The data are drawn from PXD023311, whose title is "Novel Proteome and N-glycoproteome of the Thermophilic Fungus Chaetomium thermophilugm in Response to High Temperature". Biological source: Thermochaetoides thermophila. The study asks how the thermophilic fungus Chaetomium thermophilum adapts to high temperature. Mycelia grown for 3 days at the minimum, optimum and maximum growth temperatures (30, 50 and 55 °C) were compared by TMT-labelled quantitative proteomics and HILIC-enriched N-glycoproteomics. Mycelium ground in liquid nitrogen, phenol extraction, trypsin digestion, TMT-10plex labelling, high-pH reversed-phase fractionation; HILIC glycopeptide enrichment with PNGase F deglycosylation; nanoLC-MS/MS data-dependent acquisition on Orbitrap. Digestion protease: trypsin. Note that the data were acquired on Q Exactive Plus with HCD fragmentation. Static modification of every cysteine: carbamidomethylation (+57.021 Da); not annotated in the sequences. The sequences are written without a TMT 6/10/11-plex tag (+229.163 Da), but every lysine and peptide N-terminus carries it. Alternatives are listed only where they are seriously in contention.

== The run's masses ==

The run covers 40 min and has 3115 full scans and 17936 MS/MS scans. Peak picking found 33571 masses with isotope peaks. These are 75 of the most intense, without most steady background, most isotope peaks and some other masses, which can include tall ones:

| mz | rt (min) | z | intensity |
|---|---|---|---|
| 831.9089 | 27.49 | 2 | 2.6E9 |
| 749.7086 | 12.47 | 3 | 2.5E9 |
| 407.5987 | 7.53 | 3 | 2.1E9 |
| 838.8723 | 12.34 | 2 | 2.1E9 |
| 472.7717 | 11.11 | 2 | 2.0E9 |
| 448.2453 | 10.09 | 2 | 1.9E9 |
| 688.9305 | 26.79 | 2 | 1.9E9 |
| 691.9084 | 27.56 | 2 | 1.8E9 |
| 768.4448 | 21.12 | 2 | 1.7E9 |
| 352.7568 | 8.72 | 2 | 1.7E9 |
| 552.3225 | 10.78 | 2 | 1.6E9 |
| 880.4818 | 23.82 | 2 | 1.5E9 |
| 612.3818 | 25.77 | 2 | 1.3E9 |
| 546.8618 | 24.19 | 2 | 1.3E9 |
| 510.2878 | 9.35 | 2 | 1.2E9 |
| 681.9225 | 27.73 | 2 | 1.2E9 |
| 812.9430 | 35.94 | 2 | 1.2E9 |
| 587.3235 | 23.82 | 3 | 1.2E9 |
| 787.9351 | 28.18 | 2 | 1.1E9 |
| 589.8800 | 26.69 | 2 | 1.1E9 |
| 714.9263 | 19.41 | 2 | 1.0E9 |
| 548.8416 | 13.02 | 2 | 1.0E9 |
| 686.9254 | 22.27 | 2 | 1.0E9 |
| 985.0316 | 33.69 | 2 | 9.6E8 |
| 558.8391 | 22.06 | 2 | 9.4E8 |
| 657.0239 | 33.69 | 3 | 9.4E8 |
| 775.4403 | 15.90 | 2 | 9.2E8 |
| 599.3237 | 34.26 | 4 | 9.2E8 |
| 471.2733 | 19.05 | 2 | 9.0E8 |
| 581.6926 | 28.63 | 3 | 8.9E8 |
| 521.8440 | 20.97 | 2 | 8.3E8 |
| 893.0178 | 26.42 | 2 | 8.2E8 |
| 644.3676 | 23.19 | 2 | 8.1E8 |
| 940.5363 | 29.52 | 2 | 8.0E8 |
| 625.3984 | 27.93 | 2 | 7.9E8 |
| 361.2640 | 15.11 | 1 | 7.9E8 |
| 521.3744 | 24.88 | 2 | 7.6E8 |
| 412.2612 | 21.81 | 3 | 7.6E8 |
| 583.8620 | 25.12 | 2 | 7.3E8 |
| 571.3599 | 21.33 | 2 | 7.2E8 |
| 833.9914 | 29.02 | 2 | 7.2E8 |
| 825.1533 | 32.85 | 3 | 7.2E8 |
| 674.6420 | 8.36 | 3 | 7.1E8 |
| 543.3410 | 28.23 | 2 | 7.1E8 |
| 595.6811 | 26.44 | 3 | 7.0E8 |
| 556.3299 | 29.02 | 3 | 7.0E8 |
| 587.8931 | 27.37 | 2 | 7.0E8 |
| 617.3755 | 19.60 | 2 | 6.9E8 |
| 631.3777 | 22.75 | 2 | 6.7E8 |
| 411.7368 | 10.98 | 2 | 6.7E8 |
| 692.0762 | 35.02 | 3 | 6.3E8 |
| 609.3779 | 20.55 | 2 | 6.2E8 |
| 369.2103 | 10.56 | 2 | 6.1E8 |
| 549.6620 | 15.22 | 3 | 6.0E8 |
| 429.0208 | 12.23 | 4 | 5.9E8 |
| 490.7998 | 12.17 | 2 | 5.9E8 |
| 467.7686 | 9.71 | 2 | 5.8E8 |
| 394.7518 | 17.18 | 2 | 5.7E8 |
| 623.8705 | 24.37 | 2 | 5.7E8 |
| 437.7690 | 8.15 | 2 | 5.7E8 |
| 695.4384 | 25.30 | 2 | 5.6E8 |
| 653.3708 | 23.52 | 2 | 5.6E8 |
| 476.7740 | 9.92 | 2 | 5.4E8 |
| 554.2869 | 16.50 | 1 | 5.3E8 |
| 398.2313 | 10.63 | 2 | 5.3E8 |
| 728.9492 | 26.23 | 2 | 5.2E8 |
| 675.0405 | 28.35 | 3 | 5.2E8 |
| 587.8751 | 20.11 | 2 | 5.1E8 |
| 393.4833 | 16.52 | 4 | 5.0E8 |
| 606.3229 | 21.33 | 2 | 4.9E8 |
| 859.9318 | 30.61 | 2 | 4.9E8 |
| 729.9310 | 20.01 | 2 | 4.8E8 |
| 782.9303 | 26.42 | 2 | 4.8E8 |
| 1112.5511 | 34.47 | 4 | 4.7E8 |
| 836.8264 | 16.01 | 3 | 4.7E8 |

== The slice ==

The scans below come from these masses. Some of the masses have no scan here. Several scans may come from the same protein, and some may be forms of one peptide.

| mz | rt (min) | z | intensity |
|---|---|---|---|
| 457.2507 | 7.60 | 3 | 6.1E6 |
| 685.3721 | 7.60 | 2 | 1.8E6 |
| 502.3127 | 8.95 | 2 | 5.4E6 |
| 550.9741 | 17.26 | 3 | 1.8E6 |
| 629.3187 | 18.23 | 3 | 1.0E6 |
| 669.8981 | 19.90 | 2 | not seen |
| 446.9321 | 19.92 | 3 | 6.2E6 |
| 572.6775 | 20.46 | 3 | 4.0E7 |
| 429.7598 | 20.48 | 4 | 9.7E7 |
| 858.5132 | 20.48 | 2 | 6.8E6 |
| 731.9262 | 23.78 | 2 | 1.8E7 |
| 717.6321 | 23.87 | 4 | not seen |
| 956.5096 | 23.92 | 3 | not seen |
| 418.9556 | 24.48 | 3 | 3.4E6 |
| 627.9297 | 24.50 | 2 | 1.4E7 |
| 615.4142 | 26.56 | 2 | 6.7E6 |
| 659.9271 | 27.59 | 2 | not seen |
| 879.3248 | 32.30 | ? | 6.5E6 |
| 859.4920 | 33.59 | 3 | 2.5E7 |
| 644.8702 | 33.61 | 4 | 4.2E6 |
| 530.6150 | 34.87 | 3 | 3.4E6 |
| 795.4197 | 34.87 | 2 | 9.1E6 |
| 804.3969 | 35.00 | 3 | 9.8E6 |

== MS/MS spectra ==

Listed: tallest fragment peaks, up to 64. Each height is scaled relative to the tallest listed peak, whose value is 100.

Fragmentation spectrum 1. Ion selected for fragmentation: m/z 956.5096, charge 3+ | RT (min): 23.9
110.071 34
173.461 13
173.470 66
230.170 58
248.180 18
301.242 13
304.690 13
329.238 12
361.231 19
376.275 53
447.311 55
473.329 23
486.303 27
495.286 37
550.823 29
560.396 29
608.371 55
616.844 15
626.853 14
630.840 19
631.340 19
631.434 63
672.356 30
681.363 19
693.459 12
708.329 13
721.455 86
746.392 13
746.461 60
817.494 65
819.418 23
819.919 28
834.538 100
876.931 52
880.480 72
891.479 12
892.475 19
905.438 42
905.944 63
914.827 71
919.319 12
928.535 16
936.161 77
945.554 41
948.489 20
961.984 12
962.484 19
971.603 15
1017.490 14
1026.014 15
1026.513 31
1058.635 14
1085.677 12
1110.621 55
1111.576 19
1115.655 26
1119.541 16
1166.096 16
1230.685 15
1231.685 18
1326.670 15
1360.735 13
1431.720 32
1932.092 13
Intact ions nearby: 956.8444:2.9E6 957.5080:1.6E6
Annotation:
376.28,y1
447.31,y2
560.40,y3
631.43,y4
746.46,y5
817.49,y6
945.55,y7
1058.64,y8
1115.66,y9
1230.69,y10
1017.49,y16^2
495.29,b3
608.37,b4
304.69,b4^2
721.46,b5
361.23,b5^2
834.54,b6
971.60,b7
486.30,b7^2
550.82,b8^2
630.84,b9^2
681.36,b10^2
819.42,b12^2
876.93,b13^2
905.44,b14^2
961.98,b15^2
1026.01,b16^2
928.54,y7-17
672.36,b10-18^2
693.46,a5
110.07,imm H
230.17,whole tag
631.34,b9^2 isotope
819.92,b12^2 isotope
905.94,b14^2 isotope
962.48,b15^2 isotope
1026.51,b16^2 isotope
1231.69,y10 isotope
Peptide call: GAHLLIHECTFEDGLQADALAK, probability 0.99
Source protein: ribonuclease Z (CTHT_0022280, G0S423, Chaetomium thermophilum)

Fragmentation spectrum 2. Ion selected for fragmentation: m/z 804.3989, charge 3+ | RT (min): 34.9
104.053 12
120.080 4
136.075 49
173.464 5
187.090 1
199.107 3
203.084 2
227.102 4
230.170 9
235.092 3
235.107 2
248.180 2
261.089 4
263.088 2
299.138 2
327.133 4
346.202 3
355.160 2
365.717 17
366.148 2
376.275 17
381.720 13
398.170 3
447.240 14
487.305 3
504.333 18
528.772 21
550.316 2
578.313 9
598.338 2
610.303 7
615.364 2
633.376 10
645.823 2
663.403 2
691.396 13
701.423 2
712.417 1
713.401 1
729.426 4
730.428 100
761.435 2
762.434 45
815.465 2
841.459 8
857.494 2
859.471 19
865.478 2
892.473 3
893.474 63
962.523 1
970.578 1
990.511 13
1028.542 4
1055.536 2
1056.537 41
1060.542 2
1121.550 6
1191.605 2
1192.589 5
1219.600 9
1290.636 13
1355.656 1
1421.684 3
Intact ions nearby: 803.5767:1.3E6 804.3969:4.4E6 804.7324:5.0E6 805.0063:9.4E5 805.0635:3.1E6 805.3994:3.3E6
Annotation:
376.28,y1
504.33,y2
633.38,y3
730.43,y4
365.72,y4^2
859.47,y5
990.51,y6
1121.55,y7
1192.59,y8
1355.66,y9
578.31,b3
691.40,b4
762.43,b5
893.47,b6
1056.54,b7
1219.60,b8
1290.64,b9
1421.68,b10
487.31,y2-17
615.36,y3-18
712.42,y4-18
713.40,y4-17
841.46,y5-18
550.32,a3
663.40,a4
865.48,a6
1028.54,a7
1191.61,a8
199.11,int(EP-28)
203.08,int(AM)
227.10,int(EP)
235.09,int(MM-28)
235.11,int(YA)
261.09,int(ME)
263.09,int(MM)
299.14,int(YY-28)
327.13,int(YY)
355.16,int(PEQ)
366.15,int(AMY)
398.17,int(YYA)
104.05,imm M
120.08,imm F
136.08,imm Y
230.17,whole tag
Peptide call: SNFIAMYYAMMEPEQK, probability 0.99
Source protein: Glutathione reductase (CTHT_0001910, G0RZ70, Chaetomium thermophilum)

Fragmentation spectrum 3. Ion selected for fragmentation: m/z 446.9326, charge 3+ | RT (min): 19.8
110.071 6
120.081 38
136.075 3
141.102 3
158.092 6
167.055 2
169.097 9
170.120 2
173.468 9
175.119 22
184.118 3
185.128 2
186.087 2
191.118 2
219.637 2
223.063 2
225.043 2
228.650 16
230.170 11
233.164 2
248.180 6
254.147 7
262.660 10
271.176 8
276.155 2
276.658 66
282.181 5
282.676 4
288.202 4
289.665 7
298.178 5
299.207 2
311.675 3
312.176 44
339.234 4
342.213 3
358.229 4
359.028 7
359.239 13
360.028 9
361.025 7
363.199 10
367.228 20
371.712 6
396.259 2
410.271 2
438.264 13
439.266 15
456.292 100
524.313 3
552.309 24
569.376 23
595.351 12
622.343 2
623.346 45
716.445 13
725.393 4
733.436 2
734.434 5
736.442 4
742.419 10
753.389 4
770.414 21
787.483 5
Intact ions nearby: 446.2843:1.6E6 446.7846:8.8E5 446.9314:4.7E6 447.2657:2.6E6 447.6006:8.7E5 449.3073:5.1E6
Annotation:
175.12,y1
288.20,y2
359.24,y3
456.29,y4
228.65,y4^2
569.38,y5
716.45,y6
787.48,y7
367.23,b1
184.12,b1^2
438.26,b2
219.64,b2^2
552.31,b3
276.66,b3^2
623.35,b4
312.18,b4^2
770.41,b5
158.09,y1-17
271.18,y2-17
342.21,y3-17
439.27,y4-17
753.39,b5-17
339.23,a1
410.27,a2
524.31,a3
595.35,a4
742.42,a5
141.10,int(PA-28)
169.10,int(PA)
185.13,int(AL)
186.09,int(AN)
282.18,int(LPA)
110.07,imm H
120.08,imm F
230.17,whole tag
Peptide call: HANAFLPALR, probability 0.99
Source protein: ribonuclease Z (CTHT_0022280, G0S423, Chaetomium thermophilum)

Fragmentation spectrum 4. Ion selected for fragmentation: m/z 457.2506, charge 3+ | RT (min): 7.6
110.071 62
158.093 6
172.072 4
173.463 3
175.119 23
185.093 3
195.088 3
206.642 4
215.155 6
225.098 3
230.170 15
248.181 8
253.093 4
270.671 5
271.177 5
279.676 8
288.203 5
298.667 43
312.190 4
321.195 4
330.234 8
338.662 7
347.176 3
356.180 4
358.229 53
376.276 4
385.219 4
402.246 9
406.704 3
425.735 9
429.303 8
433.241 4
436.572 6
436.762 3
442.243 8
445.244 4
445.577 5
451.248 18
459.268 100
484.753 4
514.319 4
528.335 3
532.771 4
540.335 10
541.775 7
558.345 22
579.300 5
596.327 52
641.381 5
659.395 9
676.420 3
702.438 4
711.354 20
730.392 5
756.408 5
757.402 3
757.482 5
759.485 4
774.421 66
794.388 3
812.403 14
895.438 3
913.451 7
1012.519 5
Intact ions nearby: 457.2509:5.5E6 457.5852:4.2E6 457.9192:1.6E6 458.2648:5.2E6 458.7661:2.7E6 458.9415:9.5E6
Annotation:
175.12,y1
288.20,y2
402.25,y3
459.27,y4
596.33,y5
298.67,y5^2
711.35,y6
356.18,y6^2
812.40,y7
406.70,y7^2
913.45,y8
1012.52,y9
358.23,b1
558.35,b3
659.40,b4
774.42,b5
484.75,b7^2
541.78,b8^2
158.09,y1-17
271.18,y2-17
385.22,y3-17
442.24,y4-17
579.30,y5-17
347.18,y6-18^2
794.39,y7-18
895.44,y8-18
540.34,b3-18
641.38,b4-18
756.41,b5-18
532.77,b8-18^2
330.23,a1
429.30,a2
451.25,precursor-18^3
172.07,int(GN)
195.09,int(HG)
225.10,int(DH-28)
253.09,int(DH)
110.07,imm H
230.17,whole tag
Peptide call: QVTTDHGNLR, probability 0.99
Source protein: WD40 repeat-containing protein (CTHT_0054880, G0SBV0, Chaetomium thermophilum)

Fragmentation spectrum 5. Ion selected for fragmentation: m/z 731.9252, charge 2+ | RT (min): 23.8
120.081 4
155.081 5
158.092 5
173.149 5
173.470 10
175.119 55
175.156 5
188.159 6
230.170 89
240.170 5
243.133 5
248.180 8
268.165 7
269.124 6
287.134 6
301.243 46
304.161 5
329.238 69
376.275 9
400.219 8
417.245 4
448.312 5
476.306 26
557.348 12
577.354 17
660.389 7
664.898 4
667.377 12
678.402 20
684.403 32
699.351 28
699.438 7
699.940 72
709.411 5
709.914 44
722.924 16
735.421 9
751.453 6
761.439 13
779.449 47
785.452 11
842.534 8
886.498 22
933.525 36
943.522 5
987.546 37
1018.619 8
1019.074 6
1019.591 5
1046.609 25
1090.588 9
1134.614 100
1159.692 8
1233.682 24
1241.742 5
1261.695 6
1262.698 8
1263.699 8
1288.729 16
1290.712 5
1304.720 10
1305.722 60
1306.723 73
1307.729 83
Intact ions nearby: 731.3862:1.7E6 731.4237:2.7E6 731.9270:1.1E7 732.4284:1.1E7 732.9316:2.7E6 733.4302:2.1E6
Annotation:
175.12,y1
304.16,y2
417.25,y3
684.40,y6
785.45,y7
886.50,y8
987.55,y9
1134.61,y10
329.24,b1
476.31,b2
577.35,b3
678.40,b4
779.45,b5
933.53,b7
1046.61,b8
1159.69,b9
1288.73,b10
158.09,y1-17
287.13,y2-17
400.22,y3-17
667.38,y6-17
660.39,b4-18
761.44,b5-18
301.24,a1
448.31,a2
751.45,a5
1018.62,a8
722.92,precursor-18^2
155.08,int(PG)
243.13,int(IE)
268.17,int(PGI)
120.08,imm F
230.17,whole tag
Peptide call: VFTTTPGIIER, probability 0.99
Source protein: Importin N-terminal domain-containing protein (CTHT_0048920, G0SB52, Chaetomium thermophilum)

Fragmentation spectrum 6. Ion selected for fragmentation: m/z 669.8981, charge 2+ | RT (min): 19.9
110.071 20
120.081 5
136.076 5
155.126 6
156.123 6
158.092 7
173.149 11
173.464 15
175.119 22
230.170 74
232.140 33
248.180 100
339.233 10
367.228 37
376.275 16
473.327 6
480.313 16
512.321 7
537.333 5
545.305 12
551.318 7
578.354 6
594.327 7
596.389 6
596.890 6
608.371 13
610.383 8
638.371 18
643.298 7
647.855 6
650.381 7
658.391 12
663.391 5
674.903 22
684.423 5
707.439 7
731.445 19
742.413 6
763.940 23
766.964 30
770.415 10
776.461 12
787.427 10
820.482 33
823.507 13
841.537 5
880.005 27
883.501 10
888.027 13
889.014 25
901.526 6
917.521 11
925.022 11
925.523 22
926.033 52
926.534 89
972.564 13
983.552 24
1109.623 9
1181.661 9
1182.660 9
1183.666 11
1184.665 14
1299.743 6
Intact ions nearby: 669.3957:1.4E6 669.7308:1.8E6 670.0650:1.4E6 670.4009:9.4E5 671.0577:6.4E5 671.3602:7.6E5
The same neutral mass as scan 3, in a different charge state and at about the same time. Shared peaks include scan 3's b1, b5 and y1.
Annotation:
175.12,y1
901.53,y8
972.56,y9
367.23,b1
770.42,b5
883.50,b6
158.09,y1-17
339.23,a1
110.07,imm H
120.08,imm F
230.17,whole tag
Peptide call: HANAFLPALR, probability 0.90
Source protein: ribonuclease Z (CTHT_0022280, G0S423, Chaetomium thermophilum)

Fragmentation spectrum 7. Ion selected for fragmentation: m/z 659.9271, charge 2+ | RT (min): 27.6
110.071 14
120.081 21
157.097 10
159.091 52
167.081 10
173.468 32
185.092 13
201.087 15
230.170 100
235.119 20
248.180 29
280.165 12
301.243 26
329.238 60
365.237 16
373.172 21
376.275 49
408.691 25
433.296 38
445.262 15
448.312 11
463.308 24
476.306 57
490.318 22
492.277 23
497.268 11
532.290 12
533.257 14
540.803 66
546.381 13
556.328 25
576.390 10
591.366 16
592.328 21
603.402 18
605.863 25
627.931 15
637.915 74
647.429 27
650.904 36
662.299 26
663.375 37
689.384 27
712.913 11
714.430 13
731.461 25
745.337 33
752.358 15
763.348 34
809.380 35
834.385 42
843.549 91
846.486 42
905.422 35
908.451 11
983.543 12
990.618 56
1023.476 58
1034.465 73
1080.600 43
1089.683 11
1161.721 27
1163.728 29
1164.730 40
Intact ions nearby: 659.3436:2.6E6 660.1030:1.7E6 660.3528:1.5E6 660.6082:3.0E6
Annotation:
376.28,y1
433.30,y2
546.38,y3
647.43,y4
843.55,y6
990.62,y7
329.24,b1
476.31,b2
365.24,y5-17^2
301.24,a1
448.31,a2
120.08,imm F
230.17,whole tag
Peptide call: VFPVTLGK, probability 0.99
Source protein: ribonuclease Z (CTHT_0022280, G0S423, Chaetomium thermophilum)
Probably mixed in: GDMETAAELLPSIPHDQLNK, charge 4, m/z 660.10; its peaks: y2 490.32, b3 533.26, y3 603.40, b4 662.30, y4 731.46, b5 763.35, b6 834.39, y5 846.49, b7 905.42, y6 983.54, b8 1034.47, y7 1080.60

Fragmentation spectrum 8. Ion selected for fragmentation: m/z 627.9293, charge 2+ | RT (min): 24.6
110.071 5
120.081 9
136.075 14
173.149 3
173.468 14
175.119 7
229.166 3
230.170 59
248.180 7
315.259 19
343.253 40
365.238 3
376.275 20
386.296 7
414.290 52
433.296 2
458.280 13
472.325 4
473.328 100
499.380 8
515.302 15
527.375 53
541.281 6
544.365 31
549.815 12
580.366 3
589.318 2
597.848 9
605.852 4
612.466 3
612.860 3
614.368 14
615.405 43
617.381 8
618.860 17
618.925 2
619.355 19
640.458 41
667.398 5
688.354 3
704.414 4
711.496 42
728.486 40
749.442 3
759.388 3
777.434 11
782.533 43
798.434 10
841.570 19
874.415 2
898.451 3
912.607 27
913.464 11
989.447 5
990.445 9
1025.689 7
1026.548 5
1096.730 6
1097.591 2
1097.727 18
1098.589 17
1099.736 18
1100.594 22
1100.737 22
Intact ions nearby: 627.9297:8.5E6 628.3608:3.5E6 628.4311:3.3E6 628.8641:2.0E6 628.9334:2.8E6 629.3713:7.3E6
Annotation:
376.28,y1
473.33,y2
544.37,y3
615.41,y4
728.49,y5
841.57,y6
912.61,y7
343.25,b1
414.29,b2
527.38,b3
640.46,b4
711.50,b5
782.53,b6
315.26,a1
386.30,a2
499.38,a3
612.47,a4
618.93,precursor-18^2
230.17,whole tag
Peptide call: LAIIAAPK, probability 0.99
Source protein: ribonuclease Z (CTHT_0022280, G0S423, Chaetomium thermophilum)

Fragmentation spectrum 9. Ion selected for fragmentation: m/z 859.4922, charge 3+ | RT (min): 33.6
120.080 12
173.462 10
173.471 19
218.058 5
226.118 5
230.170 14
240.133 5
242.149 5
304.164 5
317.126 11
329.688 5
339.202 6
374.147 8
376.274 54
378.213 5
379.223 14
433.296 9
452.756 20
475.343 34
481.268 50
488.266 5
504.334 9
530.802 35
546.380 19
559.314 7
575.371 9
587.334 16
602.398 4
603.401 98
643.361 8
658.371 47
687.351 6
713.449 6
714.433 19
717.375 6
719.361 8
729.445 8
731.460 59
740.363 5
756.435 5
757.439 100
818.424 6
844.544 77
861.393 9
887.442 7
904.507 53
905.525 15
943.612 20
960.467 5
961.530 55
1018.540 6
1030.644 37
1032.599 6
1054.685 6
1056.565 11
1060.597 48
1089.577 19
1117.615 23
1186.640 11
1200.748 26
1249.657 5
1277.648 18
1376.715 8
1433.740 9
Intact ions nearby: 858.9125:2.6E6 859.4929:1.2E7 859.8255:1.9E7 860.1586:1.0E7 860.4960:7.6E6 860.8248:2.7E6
Annotation:
376.27,y1
475.34,y2
546.38,y3
603.40,y4
731.46,y5
844.54,y6
943.61,y7
1030.64,y8
1200.75,y10
488.27,b3
587.33,b4
658.37,b5
757.44,b6
904.51,b7
961.53,b8
1060.60,b9
1117.62,b10
1277.65,b11
1376.72,b12
1433.74,b13
714.43,y5-17
729.45,a6
1032.60,a9
1249.66,a11
218.06,int(GC)
242.15,int(IQ)
304.16,int(VFG)
317.13,int(VGC)
374.15,int(GVGC)
120.08,imm F
230.17,whole tag
Peptide call: GSNVAVFGVGCVGLSVIQGAVK, probability 0.99
Source protein: S-(hydroxymethyl)glutathione dehydrogenase (CTHT_0052630, G0SDQ6, Chaetomium thermophilum)

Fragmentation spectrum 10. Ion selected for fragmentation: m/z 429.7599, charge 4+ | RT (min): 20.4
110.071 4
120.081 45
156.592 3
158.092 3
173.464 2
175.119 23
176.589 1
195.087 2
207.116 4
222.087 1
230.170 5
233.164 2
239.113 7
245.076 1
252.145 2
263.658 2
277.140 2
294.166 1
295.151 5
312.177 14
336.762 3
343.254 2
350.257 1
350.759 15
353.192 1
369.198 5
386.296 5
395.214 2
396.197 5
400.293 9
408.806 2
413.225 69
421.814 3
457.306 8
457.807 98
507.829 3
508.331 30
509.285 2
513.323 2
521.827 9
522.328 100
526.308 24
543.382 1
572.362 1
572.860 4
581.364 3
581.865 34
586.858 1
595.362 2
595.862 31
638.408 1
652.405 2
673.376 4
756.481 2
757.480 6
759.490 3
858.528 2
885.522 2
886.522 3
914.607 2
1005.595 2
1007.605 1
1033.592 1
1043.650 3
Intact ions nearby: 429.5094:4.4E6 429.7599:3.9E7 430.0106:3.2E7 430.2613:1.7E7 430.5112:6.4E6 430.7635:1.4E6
Annotation:
175.12,y1
312.18,y2
156.59,y2^2
413.23,y3
207.12,y3^2
526.31,y4
263.66,y4^2
673.38,y5
343.25,b1
350.76,b2^2
400.29,b3^2
914.61,b4
457.81,b4^2
1043.65,b5
522.33,b5^2
595.86,b6^2
652.41,b7^2
158.09,y1-17
294.17,y2-18
295.15,y2-17
395.21,y3-18
396.20,y3-17
509.29,y4-17
513.32,b5-18^2
586.86,b6-18^2
239.11,int(TH)
245.08,int(DE)
572.36,int(KVD)
110.07,imm H
120.08,imm F
230.17,whole tag
Peptide call: LKVDEFITHR, probability 0.99
Source protein: S-(hydroxymethyl)glutathione dehydrogenase (CTHT_0052630, G0SDQ6, Chaetomium thermophilum)

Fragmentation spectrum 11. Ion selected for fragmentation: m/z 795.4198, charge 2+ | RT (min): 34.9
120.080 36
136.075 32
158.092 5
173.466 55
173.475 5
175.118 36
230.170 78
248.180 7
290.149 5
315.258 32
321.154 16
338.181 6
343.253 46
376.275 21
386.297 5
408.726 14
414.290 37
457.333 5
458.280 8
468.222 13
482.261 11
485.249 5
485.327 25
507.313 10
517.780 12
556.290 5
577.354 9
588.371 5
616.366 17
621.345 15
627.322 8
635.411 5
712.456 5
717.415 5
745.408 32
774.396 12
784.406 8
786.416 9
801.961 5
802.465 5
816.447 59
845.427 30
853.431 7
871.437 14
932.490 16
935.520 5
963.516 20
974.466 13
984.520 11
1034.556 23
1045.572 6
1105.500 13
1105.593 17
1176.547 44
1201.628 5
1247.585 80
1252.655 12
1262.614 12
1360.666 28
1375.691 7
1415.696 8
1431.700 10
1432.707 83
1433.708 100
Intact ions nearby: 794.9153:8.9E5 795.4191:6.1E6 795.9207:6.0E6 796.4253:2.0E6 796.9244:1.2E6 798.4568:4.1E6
Annotation:
175.12,y1
338.18,y2
485.25,y3
556.29,y4
627.32,y5
774.40,y6
845.43,y7
974.47,y8
1105.50,y9
1176.55,y10
1247.59,y11
343.25,b1
414.29,b2
485.33,b3
616.37,b4
745.41,b5
816.45,b6
963.52,b7
1034.56,b8
1105.59,b9
1252.66,b10
158.09,y1-17
321.15,y2-17
468.22,y3-17
315.26,a1
386.30,a2
457.33,a3
588.37,a4
717.42,a5
935.52,a7
786.42,precursor-18^2
290.15,int(AFA)
120.08,imm F
136.08,imm Y
230.17,whole tag
Peptide call: LAAMEAFAAFYR, probability 0.99
Source protein: Importin N-terminal domain-containing protein (CTHT_0048920, G0SB52, Chaetomium thermophilum)

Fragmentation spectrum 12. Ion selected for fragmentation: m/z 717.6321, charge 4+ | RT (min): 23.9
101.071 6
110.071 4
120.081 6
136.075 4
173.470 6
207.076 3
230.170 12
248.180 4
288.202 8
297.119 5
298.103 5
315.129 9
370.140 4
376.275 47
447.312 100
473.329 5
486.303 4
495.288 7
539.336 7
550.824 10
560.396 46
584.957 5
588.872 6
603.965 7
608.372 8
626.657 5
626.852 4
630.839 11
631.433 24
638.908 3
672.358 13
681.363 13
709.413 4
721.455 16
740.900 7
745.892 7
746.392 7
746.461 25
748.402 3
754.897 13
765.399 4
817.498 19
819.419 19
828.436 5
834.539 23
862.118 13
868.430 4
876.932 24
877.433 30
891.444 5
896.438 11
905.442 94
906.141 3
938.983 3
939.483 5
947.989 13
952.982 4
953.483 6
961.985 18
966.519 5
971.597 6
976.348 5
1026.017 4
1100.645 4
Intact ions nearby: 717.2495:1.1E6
The same neutral mass as scan 1, at another charge and at about the same time. Recurring here: that scan's b15^2, b16^2, y1, y2, y3, y4, y5 and y6.
Annotation:
376.28,y1
447.31,y2
560.40,y3
631.43,y4
746.46,y5
817.50,y6
495.29,b3
608.37,b4
721.46,b5
834.54,b6
971.60,b7
486.30,b7^2
1100.65,b8
550.82,b8^2
630.84,b9^2
681.36,b10^2
754.90,b11^2
819.42,b12^2
876.93,b13^2
584.96,b13^3
905.44,b14^2
603.97,b14^3
961.99,b15^2
1026.02,b16^2
672.36,b10-18^2
745.89,b11-18^2
896.44,b14-18^2
952.98,b15-18^2
315.13,int(QAD)
101.07,imm Q
110.07,imm H
120.08,imm F
230.17,whole tag
746.39,b11-18^2 isotope
877.43,b13^2 isotope
953.48,b15-18^2 isotope
Peptide call: GAHLLIHECTFEDGLQADALAK, probability 0.99
Source protein: ribonuclease Z (CTHT_0022280, G0S423, Chaetomium thermophilum)

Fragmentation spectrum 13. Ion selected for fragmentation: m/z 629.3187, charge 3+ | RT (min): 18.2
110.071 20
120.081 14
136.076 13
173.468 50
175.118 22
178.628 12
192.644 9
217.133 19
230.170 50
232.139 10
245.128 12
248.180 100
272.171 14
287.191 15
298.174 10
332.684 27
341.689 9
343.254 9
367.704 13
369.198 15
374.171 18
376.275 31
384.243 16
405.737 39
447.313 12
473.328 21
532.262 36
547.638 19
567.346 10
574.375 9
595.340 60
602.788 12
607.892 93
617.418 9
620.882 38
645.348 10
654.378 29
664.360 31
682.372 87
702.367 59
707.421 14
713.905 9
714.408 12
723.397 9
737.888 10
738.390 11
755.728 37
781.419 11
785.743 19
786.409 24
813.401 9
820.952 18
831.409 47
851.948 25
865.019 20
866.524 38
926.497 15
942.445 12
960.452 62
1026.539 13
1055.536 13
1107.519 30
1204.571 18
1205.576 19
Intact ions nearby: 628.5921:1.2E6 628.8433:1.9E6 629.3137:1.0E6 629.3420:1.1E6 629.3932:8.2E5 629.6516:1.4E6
Annotation:
175.12,y1
232.14,y2
369.20,y3
532.26,y4
645.35,y5
702.37,y6
831.41,y7
960.45,y8
1107.52,y9
1204.57,y10
602.79,y10^2
287.19,b1
384.24,b2
595.34,b4
682.37,b5
926.50,b7
1055.54,b8
813.40,y7-18
942.45,y8-18
664.36,b5-18
567.35,a4
654.38,a5
374.17,int(PFE)
110.07,imm H
120.08,imm F
136.08,imm Y
230.17,whole tag
1205.58,y10 isotope
Peptide call: GPPNSPFEEGIYHGR, probability 0.99
Source protein: Ubiquitin conjugating enzyme-like protein (CTHT_0066150, G0SGF6, Chaetomium thermophilum)

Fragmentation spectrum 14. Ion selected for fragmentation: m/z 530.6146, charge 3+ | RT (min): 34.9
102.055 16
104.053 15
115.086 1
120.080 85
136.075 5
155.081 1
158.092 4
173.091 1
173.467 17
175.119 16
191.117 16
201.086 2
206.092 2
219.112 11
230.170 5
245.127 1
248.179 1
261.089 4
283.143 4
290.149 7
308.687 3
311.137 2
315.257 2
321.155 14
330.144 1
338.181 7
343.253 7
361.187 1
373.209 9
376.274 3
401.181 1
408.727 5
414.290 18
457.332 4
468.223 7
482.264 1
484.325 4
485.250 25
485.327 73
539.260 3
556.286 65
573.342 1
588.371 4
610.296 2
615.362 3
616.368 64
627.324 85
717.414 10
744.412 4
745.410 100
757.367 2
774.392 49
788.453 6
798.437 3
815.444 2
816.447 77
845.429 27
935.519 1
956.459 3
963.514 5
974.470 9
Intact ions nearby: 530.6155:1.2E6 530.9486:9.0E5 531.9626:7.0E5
The same neutral mass as scan 11, at another charge and at about the same time. Shared peaks include scan 11's y1, y2, y3, y4, y5, y6, y7 and y8.
Annotation:
175.12,y1
338.18,y2
485.25,y3
556.29,y4
627.32,y5
774.39,y6
845.43,y7
974.47,y8
343.25,b1
414.29,b2
485.33,b3
616.37,b4
745.41,b5
816.45,b6
963.51,b7
158.09,y1-17
321.16,y2-17
468.22,y3-17
539.26,y4-17
610.30,y5-17
757.37,y6-17
956.46,y8-18
798.44,b6-18
315.26,a1
457.33,a3
588.37,a4
717.41,a5
788.45,a6
935.52,a7
173.09,int(EA-28)
191.12,int(AF-28)
201.09,int(EA)
219.11,int(AF)
261.09,int(ME)
283.14,int(FY-28)
290.15,int(AFA)
311.14,int(FY)
361.19,int(AFAA)
102.06,imm E
104.05,imm M
120.08,imm F
136.08,imm Y
230.17,whole tag
Peptide call: LAAMEAFAAFYR, probability 0.99
Source protein: Importin N-terminal domain-containing protein (CTHT_0048920, G0SB52, Chaetomium thermophilum)

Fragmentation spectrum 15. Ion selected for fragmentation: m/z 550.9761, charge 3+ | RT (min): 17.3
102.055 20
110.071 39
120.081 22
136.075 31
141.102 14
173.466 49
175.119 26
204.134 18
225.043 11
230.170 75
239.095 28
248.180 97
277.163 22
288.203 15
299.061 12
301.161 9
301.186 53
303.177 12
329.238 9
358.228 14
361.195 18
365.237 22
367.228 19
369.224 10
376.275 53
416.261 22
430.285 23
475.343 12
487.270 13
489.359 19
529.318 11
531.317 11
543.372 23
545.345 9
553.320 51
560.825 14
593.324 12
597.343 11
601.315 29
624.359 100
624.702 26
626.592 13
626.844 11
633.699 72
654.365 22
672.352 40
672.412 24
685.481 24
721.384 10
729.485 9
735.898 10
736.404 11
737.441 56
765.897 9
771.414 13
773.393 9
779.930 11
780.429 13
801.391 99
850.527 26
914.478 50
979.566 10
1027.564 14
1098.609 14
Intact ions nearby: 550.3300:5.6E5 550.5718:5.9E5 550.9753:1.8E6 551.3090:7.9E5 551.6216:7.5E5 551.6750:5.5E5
Annotation:
175.12,y1
303.18,y2
416.26,y3
553.32,y4
277.16,y4^2
624.36,y5
737.44,y6
369.22,y6^2
850.53,y7
979.57,y8
358.23,b1
487.27,b2
601.32,b3
672.35,b4
801.39,b5
914.48,b6
1027.56,b7
773.39,a5
102.06,imm E
110.07,imm H
230.17,whole tag
Peptide call: QENAELLAHIQR, probability 0.99
Source protein: Spindle assembly checkpoint component MAD1 (CTHT_0036630, G0S7K4, Chaetomium thermophilum)

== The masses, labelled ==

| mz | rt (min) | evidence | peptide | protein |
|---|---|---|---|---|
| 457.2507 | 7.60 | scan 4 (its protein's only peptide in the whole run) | QVTTDHGNLR | WD40 repeat-containing protein (G0SBV0) (rests on one peptide) |
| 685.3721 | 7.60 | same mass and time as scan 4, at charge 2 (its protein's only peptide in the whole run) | QVTTDHGNLR | WD40 repeat-containing protein (G0SBV0) (rests on one peptide) |
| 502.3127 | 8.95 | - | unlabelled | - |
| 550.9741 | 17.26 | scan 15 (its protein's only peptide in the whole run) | QENAELLAHIQR | Spindle assembly checkpoint component MAD1 (G0S7K4) (rests on one peptide) |
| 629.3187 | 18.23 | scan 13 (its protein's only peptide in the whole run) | GPPNSPFEEGIYHGR | Ubiquitin conjugating enzyme-like protein (G0SGF6) (rests on one peptide) |
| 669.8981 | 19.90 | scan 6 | HANAFLPALR | ribonuclease Z (G0S423) |
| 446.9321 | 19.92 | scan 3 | HANAFLPALR | ribonuclease Z (G0S423) |
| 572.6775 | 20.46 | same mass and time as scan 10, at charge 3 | LKVDEFITHR | S-(hydroxymethyl)glutathione dehydrogenase (G0SDQ6) |
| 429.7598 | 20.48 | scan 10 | LKVDEFITHR | S-(hydroxymethyl)glutathione dehydrogenase (G0SDQ6) |
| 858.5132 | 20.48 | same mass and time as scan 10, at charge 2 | LKVDEFITHR | S-(hydroxymethyl)glutathione dehydrogenase (G0SDQ6) |
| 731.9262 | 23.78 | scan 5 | VFTTTPGIIER | Importin N-terminal domain-containing protein (G0SB52) |
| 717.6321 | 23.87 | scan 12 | GAHLLIHECTFEDGLQADALAK | ribonuclease Z (G0S423) |
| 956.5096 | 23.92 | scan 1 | GAHLLIHECTFEDGLQADALAK | ribonuclease Z (G0S423) |
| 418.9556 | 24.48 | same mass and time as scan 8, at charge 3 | LAIIAAPK | ribonuclease Z (G0S423) |
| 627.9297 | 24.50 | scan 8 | LAIIAAPK | ribonuclease Z (G0S423) |
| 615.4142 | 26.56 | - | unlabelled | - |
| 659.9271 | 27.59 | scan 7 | VFPVTLGK | ribonuclease Z (G0S423) |
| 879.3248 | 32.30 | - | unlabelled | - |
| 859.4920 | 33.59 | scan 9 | GSNVAVFGVGCVGLSVIQGAVK | S-(hydroxymethyl)glutathione dehydrogenase (G0SDQ6) |
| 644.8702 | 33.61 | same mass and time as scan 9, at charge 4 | GSNVAVFGVGCVGLSVIQGAVK | S-(hydroxymethyl)glutathione dehydrogenase (G0SDQ6) |
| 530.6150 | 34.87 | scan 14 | LAAMEAFAAFYR | Importin N-terminal domain-containing protein (G0SB52) |
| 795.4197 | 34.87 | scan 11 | LAAMEAFAAFYR | Importin N-terminal domain-containing protein (G0SB52) |
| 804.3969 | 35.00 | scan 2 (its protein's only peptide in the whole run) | SNFIAMYYAMMEPEQK | Glutathione reductase (G0RZ70) (rests on one peptide) |

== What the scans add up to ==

- Scans 1, 3, 6, 7, 8 and 12: 4 peptides of ribonuclease Z (CTHT_0022280, G0S423, Chaetomium thermophilum). These scans cover residues 1463-1470, 1490-1497, 1569-1590 and 1658-1667 of its 1682 residues.
- Scans 5, 11 and 14: 2 peptides of Importin N-terminal domain-containing protein (CTHT_0048920, G0SB52, Chaetomium thermophilum). These scans cover residues 163-173 and 196-207 of its 1114 residues.
- Scans 9 and 10: 2 peptides of S-(hydroxymethyl)glutathione dehydrogenase (CTHT_0052630, G0SDQ6, Chaetomium thermophilum). These scans cover residues 197-218 and 347-356 of its 384 residues.